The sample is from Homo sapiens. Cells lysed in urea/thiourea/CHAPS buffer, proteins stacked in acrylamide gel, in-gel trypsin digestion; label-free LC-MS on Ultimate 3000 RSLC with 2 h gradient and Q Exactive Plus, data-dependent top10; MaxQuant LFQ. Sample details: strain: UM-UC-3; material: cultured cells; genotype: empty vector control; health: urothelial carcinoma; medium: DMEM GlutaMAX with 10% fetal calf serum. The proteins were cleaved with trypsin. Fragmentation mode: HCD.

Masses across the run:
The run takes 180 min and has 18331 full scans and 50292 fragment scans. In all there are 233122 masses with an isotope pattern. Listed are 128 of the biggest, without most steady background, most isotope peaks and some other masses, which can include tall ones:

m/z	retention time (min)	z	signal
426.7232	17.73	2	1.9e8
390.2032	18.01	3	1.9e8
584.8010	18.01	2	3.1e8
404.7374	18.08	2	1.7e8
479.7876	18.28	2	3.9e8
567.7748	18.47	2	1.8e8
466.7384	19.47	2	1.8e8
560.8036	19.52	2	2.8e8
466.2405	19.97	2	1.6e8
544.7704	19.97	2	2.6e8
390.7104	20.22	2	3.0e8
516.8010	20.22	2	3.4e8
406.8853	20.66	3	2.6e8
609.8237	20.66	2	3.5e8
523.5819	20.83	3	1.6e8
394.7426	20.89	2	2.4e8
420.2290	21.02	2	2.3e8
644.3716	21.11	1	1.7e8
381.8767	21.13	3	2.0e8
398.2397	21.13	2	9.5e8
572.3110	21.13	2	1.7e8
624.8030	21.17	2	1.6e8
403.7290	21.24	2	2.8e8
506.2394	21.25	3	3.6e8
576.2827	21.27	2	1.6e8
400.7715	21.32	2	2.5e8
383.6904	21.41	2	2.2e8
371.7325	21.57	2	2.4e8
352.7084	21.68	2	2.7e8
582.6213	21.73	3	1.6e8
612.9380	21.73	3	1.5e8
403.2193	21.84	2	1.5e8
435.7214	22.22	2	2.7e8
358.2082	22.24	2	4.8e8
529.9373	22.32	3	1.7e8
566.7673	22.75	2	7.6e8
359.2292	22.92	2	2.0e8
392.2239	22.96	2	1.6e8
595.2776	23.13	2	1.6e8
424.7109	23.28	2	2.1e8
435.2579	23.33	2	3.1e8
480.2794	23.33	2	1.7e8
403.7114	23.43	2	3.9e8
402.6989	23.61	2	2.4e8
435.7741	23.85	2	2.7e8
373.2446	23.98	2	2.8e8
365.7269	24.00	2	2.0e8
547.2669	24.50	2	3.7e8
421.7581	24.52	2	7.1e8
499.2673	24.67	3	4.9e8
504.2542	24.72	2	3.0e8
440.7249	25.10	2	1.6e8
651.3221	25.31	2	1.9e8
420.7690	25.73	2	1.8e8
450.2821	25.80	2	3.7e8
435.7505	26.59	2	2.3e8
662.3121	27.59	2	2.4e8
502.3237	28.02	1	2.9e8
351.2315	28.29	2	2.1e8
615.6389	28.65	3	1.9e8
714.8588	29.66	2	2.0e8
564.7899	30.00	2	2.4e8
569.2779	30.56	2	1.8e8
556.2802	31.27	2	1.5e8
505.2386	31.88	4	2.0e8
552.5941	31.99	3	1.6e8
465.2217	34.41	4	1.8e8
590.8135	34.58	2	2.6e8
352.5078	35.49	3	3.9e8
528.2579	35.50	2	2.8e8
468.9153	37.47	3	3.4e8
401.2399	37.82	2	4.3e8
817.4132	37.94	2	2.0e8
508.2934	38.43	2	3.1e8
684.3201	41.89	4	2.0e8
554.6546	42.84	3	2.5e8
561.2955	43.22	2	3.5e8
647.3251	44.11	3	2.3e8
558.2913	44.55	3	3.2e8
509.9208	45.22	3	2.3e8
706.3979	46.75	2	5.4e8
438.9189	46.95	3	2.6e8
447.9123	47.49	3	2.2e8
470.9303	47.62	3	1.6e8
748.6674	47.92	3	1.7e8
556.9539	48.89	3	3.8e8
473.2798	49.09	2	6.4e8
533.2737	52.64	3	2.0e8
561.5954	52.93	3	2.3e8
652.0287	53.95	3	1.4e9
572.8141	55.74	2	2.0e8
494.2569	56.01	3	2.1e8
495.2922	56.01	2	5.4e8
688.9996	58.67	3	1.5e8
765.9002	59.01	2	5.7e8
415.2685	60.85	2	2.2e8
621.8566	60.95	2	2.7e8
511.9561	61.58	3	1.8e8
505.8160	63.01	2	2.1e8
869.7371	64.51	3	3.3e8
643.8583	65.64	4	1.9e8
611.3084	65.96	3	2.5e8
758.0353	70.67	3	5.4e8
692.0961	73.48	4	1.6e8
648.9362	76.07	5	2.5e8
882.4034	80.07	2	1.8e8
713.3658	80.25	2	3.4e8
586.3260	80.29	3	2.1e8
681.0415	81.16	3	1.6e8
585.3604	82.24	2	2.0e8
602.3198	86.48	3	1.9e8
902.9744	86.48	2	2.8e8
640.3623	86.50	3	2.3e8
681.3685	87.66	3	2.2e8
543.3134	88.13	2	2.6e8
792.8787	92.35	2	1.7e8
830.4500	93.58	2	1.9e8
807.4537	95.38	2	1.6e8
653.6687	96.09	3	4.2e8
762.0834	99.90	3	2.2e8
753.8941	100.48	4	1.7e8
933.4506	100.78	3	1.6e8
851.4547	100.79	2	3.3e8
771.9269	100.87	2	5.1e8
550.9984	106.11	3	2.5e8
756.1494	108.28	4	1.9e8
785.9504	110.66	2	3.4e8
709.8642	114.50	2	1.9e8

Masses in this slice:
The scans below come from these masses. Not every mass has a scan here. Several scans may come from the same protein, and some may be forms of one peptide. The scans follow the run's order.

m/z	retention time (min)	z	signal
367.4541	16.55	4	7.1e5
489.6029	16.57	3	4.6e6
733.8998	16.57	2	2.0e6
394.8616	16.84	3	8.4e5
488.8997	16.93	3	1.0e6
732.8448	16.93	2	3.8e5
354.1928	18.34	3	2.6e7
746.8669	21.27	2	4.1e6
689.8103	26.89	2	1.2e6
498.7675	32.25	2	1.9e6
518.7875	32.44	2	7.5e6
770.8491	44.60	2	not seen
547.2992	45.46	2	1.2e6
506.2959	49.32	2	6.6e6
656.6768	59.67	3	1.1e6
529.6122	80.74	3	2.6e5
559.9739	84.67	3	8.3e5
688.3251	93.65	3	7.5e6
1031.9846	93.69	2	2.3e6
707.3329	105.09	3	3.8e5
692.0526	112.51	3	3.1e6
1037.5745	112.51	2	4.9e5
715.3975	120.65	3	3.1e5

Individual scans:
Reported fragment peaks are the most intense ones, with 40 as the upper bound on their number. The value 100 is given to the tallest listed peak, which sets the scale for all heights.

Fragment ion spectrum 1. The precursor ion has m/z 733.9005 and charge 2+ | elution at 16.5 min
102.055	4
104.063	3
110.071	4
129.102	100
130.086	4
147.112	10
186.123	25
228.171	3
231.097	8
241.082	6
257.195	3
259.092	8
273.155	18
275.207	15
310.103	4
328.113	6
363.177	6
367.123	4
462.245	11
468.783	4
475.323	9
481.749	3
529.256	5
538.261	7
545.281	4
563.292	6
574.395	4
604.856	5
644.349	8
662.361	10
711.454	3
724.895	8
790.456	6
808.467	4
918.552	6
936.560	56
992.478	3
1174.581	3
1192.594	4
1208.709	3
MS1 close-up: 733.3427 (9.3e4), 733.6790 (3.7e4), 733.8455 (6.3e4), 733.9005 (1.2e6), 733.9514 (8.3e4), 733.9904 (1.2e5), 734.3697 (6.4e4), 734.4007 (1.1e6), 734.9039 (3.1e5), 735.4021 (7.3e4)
What each peak is:
  147.11 y1
  275.21 y2
  475.32 y4
  574.40 y5
  711.45 y6
  936.56 y9
  468.78 y9^2
  1208.71 y12
  604.86 y12^2
  259.09 b2
  992.48 b10
  1192.59 b12
  129.10 y1-18
  130.09 y1-17
  257.20 y2-18
  918.55 y9-18
  241.08 b2-18
  328.11 b3-18
  538.26 b11-18^2
  1174.58 b12-18
  102.06 a1
  231.10 a2
  724.90 precursor-18^2
  186.12 GK internal
  228.17 VK internal
  273.16 SGK internal
  363.18 PGAH internal
  462.25 PGAHV internal
  563.29 PGAHVT internal
  110.07 imm H
Match: EESGKPGAHVTVKK
Probability correct: 0.99
Protein: Heterogeneous nuclear ribonucleoproteins A2/B1 (HNRNPA2B1, P22626)

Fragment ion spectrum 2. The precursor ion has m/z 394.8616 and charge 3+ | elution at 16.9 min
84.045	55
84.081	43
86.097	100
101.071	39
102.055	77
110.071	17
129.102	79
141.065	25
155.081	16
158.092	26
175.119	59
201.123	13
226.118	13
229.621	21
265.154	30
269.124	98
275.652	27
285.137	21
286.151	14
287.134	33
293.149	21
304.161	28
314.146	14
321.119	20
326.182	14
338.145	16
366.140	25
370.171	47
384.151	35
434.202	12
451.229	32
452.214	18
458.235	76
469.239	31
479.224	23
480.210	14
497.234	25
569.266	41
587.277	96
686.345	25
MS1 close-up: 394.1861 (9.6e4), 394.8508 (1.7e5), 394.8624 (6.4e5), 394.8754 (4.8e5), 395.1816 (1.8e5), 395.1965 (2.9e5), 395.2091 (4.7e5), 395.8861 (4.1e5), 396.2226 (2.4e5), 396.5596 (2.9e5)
What each peak is:
  175.12 y1
  304.16 y2
  686.35 y6
  226.12 b2
  497.23 b5
  158.09 y1-17
  286.15 y2-18
  287.13 y2-17
  479.22 b5-18
  480.21 b5-17
  101.07 a1
  469.24 a5
  84.05 imm E-18
  102.06 imm E
Match: QPSPSPSPTER
Probability correct: 0.90
Protein: Protein PML (PML, P29590)

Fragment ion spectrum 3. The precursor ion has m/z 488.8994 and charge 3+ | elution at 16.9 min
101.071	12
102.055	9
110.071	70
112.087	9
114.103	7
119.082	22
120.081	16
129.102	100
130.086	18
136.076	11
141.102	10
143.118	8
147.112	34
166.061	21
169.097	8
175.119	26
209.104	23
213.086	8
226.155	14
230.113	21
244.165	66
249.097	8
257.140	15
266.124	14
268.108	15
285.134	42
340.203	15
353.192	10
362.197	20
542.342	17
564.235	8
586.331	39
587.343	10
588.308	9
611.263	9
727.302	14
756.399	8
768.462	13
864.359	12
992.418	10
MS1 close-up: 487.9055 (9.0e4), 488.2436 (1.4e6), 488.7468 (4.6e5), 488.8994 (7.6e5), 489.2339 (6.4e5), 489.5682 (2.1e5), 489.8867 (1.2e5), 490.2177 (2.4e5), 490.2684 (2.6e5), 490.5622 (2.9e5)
What each peak is:
  147.11 y1
  244.17 y2
  230.11 b2
  611.26 b9^2
  129.10 y1-18
  130.09 y1-17
  226.16 y2-18
  213.09 b2-17
  101.07 imm Q
  102.06 imm E
  110.07 imm H
  112.09 imm R-17
  136.08 imm Y
Match: TQQHYYERDPK
Probability correct: 0.90
Protein: Glycogen phosphorylase, brain form (PYGB, P11216)

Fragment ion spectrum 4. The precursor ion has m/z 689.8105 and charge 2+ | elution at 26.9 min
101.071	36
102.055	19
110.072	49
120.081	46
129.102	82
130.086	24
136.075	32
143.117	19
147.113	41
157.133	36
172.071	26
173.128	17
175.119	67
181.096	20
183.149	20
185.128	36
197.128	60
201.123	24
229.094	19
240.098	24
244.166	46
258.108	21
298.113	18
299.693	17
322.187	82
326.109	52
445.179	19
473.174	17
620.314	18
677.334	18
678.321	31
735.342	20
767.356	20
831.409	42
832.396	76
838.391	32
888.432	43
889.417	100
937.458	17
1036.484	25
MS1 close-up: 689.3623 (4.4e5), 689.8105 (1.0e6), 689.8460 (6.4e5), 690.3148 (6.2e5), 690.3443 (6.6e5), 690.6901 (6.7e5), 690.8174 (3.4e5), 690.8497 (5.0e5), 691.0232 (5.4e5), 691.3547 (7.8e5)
What each peak is:
  175.12 y1
  322.19 y2
  678.32 y6
  735.34 y7
  832.40 y8
  889.42 y9
  1036.48 y10
  172.07 b3
  229.09 b4
  326.11 b5-17
  473.17 b6-17
  120.08 imm F
Match: GGGGNFGPGPGSN[+0.9840]FR
Probability correct: 0.90
Protein: Heterogeneous nuclear ribonucleoproteins A2/B1 (HNRNPA2B1, P22626)

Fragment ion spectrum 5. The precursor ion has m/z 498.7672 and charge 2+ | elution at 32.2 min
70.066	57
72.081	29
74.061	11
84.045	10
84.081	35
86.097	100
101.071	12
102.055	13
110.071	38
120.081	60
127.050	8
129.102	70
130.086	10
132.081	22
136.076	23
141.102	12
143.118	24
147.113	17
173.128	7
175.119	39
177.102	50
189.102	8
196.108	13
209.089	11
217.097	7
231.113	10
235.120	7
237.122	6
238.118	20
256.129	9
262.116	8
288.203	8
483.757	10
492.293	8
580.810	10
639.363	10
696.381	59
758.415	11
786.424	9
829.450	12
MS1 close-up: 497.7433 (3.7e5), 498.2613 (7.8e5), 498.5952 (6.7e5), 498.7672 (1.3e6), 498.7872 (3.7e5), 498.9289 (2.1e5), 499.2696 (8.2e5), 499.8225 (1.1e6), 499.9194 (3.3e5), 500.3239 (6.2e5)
What each peak is:
  147.11 y1
  639.36 y5
  696.38 y6
  129.10 y1-18
  130.09 y1-17
  84.05 imm Q-17
  84.08 imm K-17
  101.07 imm Q
  110.07 imm H
Match: KGDGRHQAK
Probability correct: 0.90
Protein: Disks large-associated protein 3 (DLGAP3, O95886)

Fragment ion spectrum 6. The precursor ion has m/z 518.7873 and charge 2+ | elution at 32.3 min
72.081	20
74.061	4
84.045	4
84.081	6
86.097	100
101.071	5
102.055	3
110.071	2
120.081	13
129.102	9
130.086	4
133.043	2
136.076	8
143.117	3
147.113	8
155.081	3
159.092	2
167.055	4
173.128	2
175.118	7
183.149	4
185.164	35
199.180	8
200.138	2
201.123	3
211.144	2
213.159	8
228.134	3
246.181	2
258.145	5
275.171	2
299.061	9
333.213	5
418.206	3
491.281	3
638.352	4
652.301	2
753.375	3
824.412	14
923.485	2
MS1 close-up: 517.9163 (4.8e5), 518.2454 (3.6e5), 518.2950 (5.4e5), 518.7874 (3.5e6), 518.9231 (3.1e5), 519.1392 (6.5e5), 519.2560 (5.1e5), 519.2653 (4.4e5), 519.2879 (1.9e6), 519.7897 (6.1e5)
What each peak is:
  147.11 y1
  246.18 y2
  333.21 y3
  491.28 y5
  638.35 y6
  753.38 y7
  824.41 y8
  923.49 y9
  213.16 b2
  129.10 y1-18
  130.09 y1-17
  185.16 a2
  258.15 ASV internal
  72.08 imm V
  84.08 imm K-17
  86.10 imm L/I
  120.08 imm F
Match: IVADFSASVK
Probability correct: 0.99
Protein: GMP synthase [glutamine-hydrolyzing] (GMPS, P49915)

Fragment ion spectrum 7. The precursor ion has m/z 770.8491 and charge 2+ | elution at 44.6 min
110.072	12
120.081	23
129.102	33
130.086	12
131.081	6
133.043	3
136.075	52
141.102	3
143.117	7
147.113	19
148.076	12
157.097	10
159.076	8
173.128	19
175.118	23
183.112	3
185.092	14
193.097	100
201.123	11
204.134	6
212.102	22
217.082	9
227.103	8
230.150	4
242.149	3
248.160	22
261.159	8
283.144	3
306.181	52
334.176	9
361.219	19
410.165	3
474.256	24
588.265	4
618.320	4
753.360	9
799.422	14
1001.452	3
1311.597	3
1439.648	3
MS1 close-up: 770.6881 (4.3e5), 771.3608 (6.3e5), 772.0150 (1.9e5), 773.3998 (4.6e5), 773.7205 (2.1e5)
What each peak is:
  147.11 y1
  588.27 y4
  1001.45 y8
  1311.60 y10
  129.10 y1-18
  130.09 y1-17
  212.10 b2-18
  120.08 imm F
  136.08 imm Y
Match: [+57.0215]-ATFYGEQVDYYK
Probability correct: 0.40
Protein: Ras GTPase-activating-like protein IQGAP1 (IQGAP1, P46940), if the peptide is right

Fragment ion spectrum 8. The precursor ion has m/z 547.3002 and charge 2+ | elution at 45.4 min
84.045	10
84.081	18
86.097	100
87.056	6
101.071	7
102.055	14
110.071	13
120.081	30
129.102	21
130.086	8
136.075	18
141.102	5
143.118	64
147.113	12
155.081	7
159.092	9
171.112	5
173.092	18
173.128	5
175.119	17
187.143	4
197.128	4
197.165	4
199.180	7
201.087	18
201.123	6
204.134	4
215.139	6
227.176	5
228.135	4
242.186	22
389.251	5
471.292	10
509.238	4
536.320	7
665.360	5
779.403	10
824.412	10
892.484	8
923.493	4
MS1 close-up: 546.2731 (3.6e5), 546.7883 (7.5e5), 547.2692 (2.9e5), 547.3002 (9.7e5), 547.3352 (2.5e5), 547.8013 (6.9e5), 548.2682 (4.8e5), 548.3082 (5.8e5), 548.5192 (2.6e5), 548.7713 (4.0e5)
What each peak is:
  147.11 y1
  824.41 y8
  923.49 y9
  171.11 b1
  129.10 y1-18
  130.09 y1-17
  143.12 a1
  242.19 a2
  84.08 imm K-17
  86.10 imm L/I
  120.08 imm F
Match: [+57.0215]-IVADFSASVK
Probability correct: 0.40
Protein: GMP synthase [glutamine-hydrolyzing] (GMPS, P49915), if the peptide is right

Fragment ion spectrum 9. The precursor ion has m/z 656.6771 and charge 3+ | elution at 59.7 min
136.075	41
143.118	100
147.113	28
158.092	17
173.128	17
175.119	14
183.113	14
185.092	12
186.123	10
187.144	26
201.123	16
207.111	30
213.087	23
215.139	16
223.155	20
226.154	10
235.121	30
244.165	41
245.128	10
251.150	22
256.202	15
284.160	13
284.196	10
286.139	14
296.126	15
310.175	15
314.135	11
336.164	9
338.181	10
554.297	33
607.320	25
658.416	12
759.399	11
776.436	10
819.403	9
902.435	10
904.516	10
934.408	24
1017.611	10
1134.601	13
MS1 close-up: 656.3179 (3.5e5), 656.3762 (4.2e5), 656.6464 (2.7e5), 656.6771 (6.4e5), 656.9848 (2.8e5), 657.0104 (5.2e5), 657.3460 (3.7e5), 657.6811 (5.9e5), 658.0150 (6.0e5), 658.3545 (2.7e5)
What each peak is:
  147.11 y1
  244.17 y2
  1134.60 y10
  286.14 b2
  226.15 y2-18
  902.44 b16-18^2
  143.12 a1
  336.16 PHT internal
  136.08 imm Y
Match: [+57.0215]-LDNVPHTPSSYIETLPK
Probability correct: 0.35
Protein: Nucleosome assembly protein 1-like 4 (NAP1L4, Q99733), if the peptide is right

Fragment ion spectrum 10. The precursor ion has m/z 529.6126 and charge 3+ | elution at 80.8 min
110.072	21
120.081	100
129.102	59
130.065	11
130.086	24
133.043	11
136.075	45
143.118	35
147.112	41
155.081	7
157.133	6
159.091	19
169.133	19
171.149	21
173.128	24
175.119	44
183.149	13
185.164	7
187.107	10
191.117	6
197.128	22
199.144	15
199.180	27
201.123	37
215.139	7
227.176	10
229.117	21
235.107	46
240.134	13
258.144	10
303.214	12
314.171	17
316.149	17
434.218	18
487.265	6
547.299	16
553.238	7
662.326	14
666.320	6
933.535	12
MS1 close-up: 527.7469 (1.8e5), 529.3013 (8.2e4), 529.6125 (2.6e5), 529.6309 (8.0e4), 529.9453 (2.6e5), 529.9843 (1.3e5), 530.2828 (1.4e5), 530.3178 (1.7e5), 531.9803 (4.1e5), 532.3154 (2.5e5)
What each peak is:
  175.12 y1
  434.22 y3
  547.30 y4
  662.33 y5
  199.14 b2
  314.17 b3
  171.15 a2
  133.04 imm C(cam)
Match: VVDLLAQDADIVC[+57.0215]R
Probability correct: 0.90
Protein: Adenylosuccinate synthetase isozyme 2 (ADSS2, P30520)

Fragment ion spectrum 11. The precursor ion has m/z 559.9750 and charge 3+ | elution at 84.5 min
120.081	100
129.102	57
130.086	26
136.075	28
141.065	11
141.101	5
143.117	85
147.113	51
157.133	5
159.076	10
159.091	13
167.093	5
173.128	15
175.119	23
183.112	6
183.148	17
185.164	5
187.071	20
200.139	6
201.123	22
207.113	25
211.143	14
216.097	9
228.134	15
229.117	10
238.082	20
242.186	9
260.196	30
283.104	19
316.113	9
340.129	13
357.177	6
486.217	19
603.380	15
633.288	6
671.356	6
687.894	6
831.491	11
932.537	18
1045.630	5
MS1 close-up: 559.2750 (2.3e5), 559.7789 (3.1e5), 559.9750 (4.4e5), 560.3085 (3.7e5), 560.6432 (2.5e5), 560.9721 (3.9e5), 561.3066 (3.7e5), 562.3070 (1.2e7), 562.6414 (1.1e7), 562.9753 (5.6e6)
What each peak is:
  147.11 y1
  603.38 y5
  831.49 y7
  932.54 y8
  1045.63 y9
  228.13 b2
  357.18 b3
  486.22 b4
  633.29 b5
  129.10 y1-18
  130.09 y1-17
  143.12 a1
  200.14 a2
  159.08 GE-28 internal
  173.13 LS-28 internal
  183.11 LS-18 internal
  187.07 GE internal
  201.12 LS internal
  216.10 SQ internal
  229.12 DL internal
  242.19 LK internal
  316.11 GEE internal
  120.08 imm F
Match: [+57.0215]-IGEEFLTDLSQLKK
Probability correct: 0.70
Protein: Glycogen phosphorylase, brain form (PYGB, P11216), if the peptide is right

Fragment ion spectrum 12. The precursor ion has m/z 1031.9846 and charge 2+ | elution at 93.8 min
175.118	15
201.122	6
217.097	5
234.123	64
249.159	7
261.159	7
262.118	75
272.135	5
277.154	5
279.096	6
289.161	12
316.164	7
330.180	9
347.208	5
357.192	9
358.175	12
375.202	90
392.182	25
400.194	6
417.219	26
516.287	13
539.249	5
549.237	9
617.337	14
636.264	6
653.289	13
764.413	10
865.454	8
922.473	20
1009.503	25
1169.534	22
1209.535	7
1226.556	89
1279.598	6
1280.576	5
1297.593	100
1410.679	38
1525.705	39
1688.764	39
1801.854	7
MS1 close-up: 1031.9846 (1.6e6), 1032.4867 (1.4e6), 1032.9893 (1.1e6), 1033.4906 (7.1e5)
What each peak is:
  175.12 y1
  289.16 y2
  417.22 y3
  516.29 y4
  617.34 y5
  865.45 y7
  922.47 y8
  1009.50 y9
  1169.53 y10
  1226.56 y11
  1297.59 y12
  1410.68 y13
  1525.71 y14
  1688.76 y15
  1801.85 y16
  262.12 b2
  375.20 b3
  653.29 b5
  272.14 y2-17
  400.19 y3-17
  1209.54 y11-17
  1280.58 y12-17
  357.19 b3-18
  358.18 b3-17
  636.26 b5-17
  234.12 a2
  347.21 a3
  201.12 TV internal
  249.16 LY-28 internal
  261.16 FL internal
  277.15 LY internal
  279.10 YD internal
  392.18 LYD internal
  539.25 FLYD internal
Match: NFLYDIAGC[+57.0215]SGTFTVQNR
Probability correct: 0.99
Protein: GMP synthase [glutamine-hydrolyzing] (GMPS, P49915)

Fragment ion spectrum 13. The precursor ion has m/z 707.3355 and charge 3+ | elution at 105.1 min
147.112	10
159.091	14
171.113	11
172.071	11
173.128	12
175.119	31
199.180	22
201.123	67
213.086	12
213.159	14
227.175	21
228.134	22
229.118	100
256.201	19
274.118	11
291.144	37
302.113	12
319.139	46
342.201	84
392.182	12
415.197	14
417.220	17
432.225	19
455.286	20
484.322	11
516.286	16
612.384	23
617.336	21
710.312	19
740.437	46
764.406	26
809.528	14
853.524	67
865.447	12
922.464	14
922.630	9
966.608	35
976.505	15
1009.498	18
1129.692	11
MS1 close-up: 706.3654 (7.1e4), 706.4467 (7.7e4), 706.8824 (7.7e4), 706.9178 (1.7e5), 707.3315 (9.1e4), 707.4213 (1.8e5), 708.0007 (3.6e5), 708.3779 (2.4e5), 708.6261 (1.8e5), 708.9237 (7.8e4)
Relative to scan 12, this peptide measures about 57.03 Da heavier. The peaks in common include that scan's y1, y3, y4, y5, y7, y8 and y9. Moved by the same mass: that scan's b2 to 319.14, b3 to 432.23, b5 to 710.31.
What each peak is:
  175.12 y1
  417.22 y3
  516.29 y4
  617.34 y5
  764.41 y6
  865.45 y7
  922.46 y8
  1009.50 y9
  172.07 b1
  319.14 b2
  432.23 b3
  710.31 b5
  302.11 b2-17
  415.20 b3-17
  291.14 a2
  392.18 LYD internal
Match: [+57.0215]-NFLYDIAGC[+57.0215]SGTFTVQNR
Probability correct: 0.85
Protein: GMP synthase [glutamine-hydrolyzing] (GMPS, P49915)

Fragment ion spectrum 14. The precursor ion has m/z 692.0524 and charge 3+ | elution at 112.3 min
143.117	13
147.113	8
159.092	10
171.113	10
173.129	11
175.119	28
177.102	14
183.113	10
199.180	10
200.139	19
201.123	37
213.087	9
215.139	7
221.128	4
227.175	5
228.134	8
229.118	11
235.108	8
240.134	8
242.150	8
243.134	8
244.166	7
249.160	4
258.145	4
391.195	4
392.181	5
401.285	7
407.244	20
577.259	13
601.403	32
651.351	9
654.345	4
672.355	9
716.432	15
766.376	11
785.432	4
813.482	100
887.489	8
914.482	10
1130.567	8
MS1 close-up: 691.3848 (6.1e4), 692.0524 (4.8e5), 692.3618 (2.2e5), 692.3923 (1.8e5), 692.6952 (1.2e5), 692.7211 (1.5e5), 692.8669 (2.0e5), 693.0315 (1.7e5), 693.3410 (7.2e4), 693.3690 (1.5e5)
What each peak is:
  175.12 y1
  401.29 y3
  601.40 y5
  716.43 y6
  813.48 y7
  407.24 y7^2
  258.15 b2
  672.36 b6
  785.43 b7
  914.48 b8
  240.13 b2-18
  654.35 b6-18
  1130.57 b10-18
  173.13 SI-28 internal
  183.11 SI-18 internal
  199.18 LL-28 internal
  201.12 SI internal
  213.09 PD internal
  215.14 IE-28 internal
  227.18 LL internal
  229.12 LD internal
  235.11 FS internal
  243.13 IE internal
Match: EKLDSVIEFSIPDSLLIR
Probability correct: 0.99
Protein: Adenylate kinase 2, mitochondrial (AK2, P54819)

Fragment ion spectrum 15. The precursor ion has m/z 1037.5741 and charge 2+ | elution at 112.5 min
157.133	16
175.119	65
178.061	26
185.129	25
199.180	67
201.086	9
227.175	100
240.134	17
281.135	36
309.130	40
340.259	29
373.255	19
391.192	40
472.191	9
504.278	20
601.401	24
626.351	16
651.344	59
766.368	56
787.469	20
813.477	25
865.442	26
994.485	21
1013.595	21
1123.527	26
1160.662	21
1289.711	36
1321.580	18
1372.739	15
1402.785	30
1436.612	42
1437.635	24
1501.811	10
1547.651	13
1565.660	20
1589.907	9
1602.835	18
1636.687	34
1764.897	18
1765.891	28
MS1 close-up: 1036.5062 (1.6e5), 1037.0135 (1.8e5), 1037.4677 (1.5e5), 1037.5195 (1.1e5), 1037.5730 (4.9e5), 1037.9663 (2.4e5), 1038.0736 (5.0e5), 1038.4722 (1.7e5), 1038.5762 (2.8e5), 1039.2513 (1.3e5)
Same neutral mass as scan 14, in a different charge state and at about the same time. The peaks in common include scan 14's y1, y5 and y7.
What each peak is:
  175.12 y1
  601.40 y5
  813.48 y7
  1013.60 y9
  1160.66 y10
  1289.71 y11
  1402.79 y12
  240.13 b2-18
  340.26 LLI internal
Match: EKLDSVIEFSIPDSLLIR
Probability correct: 0.90
Protein: Adenylate kinase 2, mitochondrial (AK2, P54819)

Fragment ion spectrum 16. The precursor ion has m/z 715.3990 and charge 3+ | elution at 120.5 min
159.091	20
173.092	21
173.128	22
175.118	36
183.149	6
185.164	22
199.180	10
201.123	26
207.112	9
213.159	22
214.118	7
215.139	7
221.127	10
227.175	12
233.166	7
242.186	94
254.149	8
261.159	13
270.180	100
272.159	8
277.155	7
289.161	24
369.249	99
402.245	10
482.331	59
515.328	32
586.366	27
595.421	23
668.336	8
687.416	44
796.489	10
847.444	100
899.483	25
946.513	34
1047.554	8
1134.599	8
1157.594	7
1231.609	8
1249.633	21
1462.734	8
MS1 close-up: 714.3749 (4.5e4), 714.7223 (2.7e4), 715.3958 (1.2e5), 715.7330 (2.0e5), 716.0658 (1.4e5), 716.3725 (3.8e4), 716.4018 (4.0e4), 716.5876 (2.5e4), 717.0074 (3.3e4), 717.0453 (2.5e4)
What each peak is:
  175.12 y1
  289.16 y2
  402.25 y3
  515.33 y4
  586.37 y5
  687.42 y6
  847.44 y7
  946.51 y8
  1047.55 y9
  1134.60 y10
  1462.73 y14
  270.18 b2
  369.25 b3
  482.33 b4
  595.42 b5
  796.49 b8
  1231.61 y11-18
  242.19 a2
  173.09 TA internal
  173.13 LS-28 internal
  185.16 LV-28 internal
  199.18 LL-28 internal
  201.12 LS internal
  213.16 LV internal
  214.12 GGV internal
  227.18 LL internal
Match: [+57.0215]-VLVLLSGGVDSTVC[+57.0215]TALLNR
Probability correct: 0.75
Protein: GMP synthase [glutamine-hydrolyzing] (GMPS, P49915), if the peptide is right

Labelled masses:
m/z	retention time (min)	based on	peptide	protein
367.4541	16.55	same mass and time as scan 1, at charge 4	EESGKPGAHVTVKK	HNRNPA2B1
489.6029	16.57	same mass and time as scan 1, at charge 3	EESGKPGAHVTVKK	HNRNPA2B1
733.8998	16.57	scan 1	EESGKPGAHVTVKK	HNRNPA2B1
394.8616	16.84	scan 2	QPSPSPSPTER	PML
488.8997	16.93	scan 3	TQQHYYERDPK	PYGB
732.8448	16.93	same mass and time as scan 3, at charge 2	TQQHYYERDPK	PYGB
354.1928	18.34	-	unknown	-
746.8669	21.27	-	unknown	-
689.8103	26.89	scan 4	GGGGNFGPGPGSN[+0.9840]FR	HNRNPA2B1
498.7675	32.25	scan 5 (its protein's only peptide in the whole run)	KGDGRHQAK	DLGAP3 (rests on one peptide)
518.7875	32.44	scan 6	IVADFSASVK	GMPS
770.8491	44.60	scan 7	[+57.0215]-ATFYGEQVDYYK (only a guess)	IQGAP1, if the peptide is right
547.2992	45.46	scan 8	[+57.0215]-IVADFSASVK (only a guess)	GMPS, if the peptide is right
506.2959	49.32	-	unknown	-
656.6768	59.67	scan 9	[+57.0215]-LDNVPHTPSSYIETLPK (only a guess)	NAP1L4, if the peptide is right
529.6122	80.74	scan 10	VVDLLAQDADIVC[+57.0215]R	ADSS2
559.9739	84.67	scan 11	[+57.0215]-IGEEFLTDLSQLKK (uncertain)	PYGB, if the peptide is right
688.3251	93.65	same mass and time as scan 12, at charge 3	NFLYDIAGC[+57.0215]SGTFTVQNR	GMPS
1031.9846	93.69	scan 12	NFLYDIAGC[+57.0215]SGTFTVQNR	GMPS
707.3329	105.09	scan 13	[+57.0215]-NFLYDIAGC[+57.0215]SGTFTVQNR	GMPS
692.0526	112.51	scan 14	EKLDSVIEFSIPDSLLIR	AK2
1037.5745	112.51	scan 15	EKLDSVIEFSIPDSLLIR	AK2
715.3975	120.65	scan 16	[+57.0215]-VLVLLSGGVDSTVC[+57.0215]TALLNR (uncertain)	GMPS, if the peptide is right

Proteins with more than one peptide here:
- Scans 1 and 4: 2 peptides of Heterogeneous nuclear ribonucleoproteins A2/B1 (HNRNPA2B1, P22626). These scans cover residues 100-113 and 214-228 of its 353 residues.
- Scans 6, 12 and 13: 2 peptides of GMP synthase [glutamine-hydrolyzing] (GMPS, P49915). These scans cover residues 205-222 and 468-477 of its 693 residues. Scans 8 and 16 may belong here too.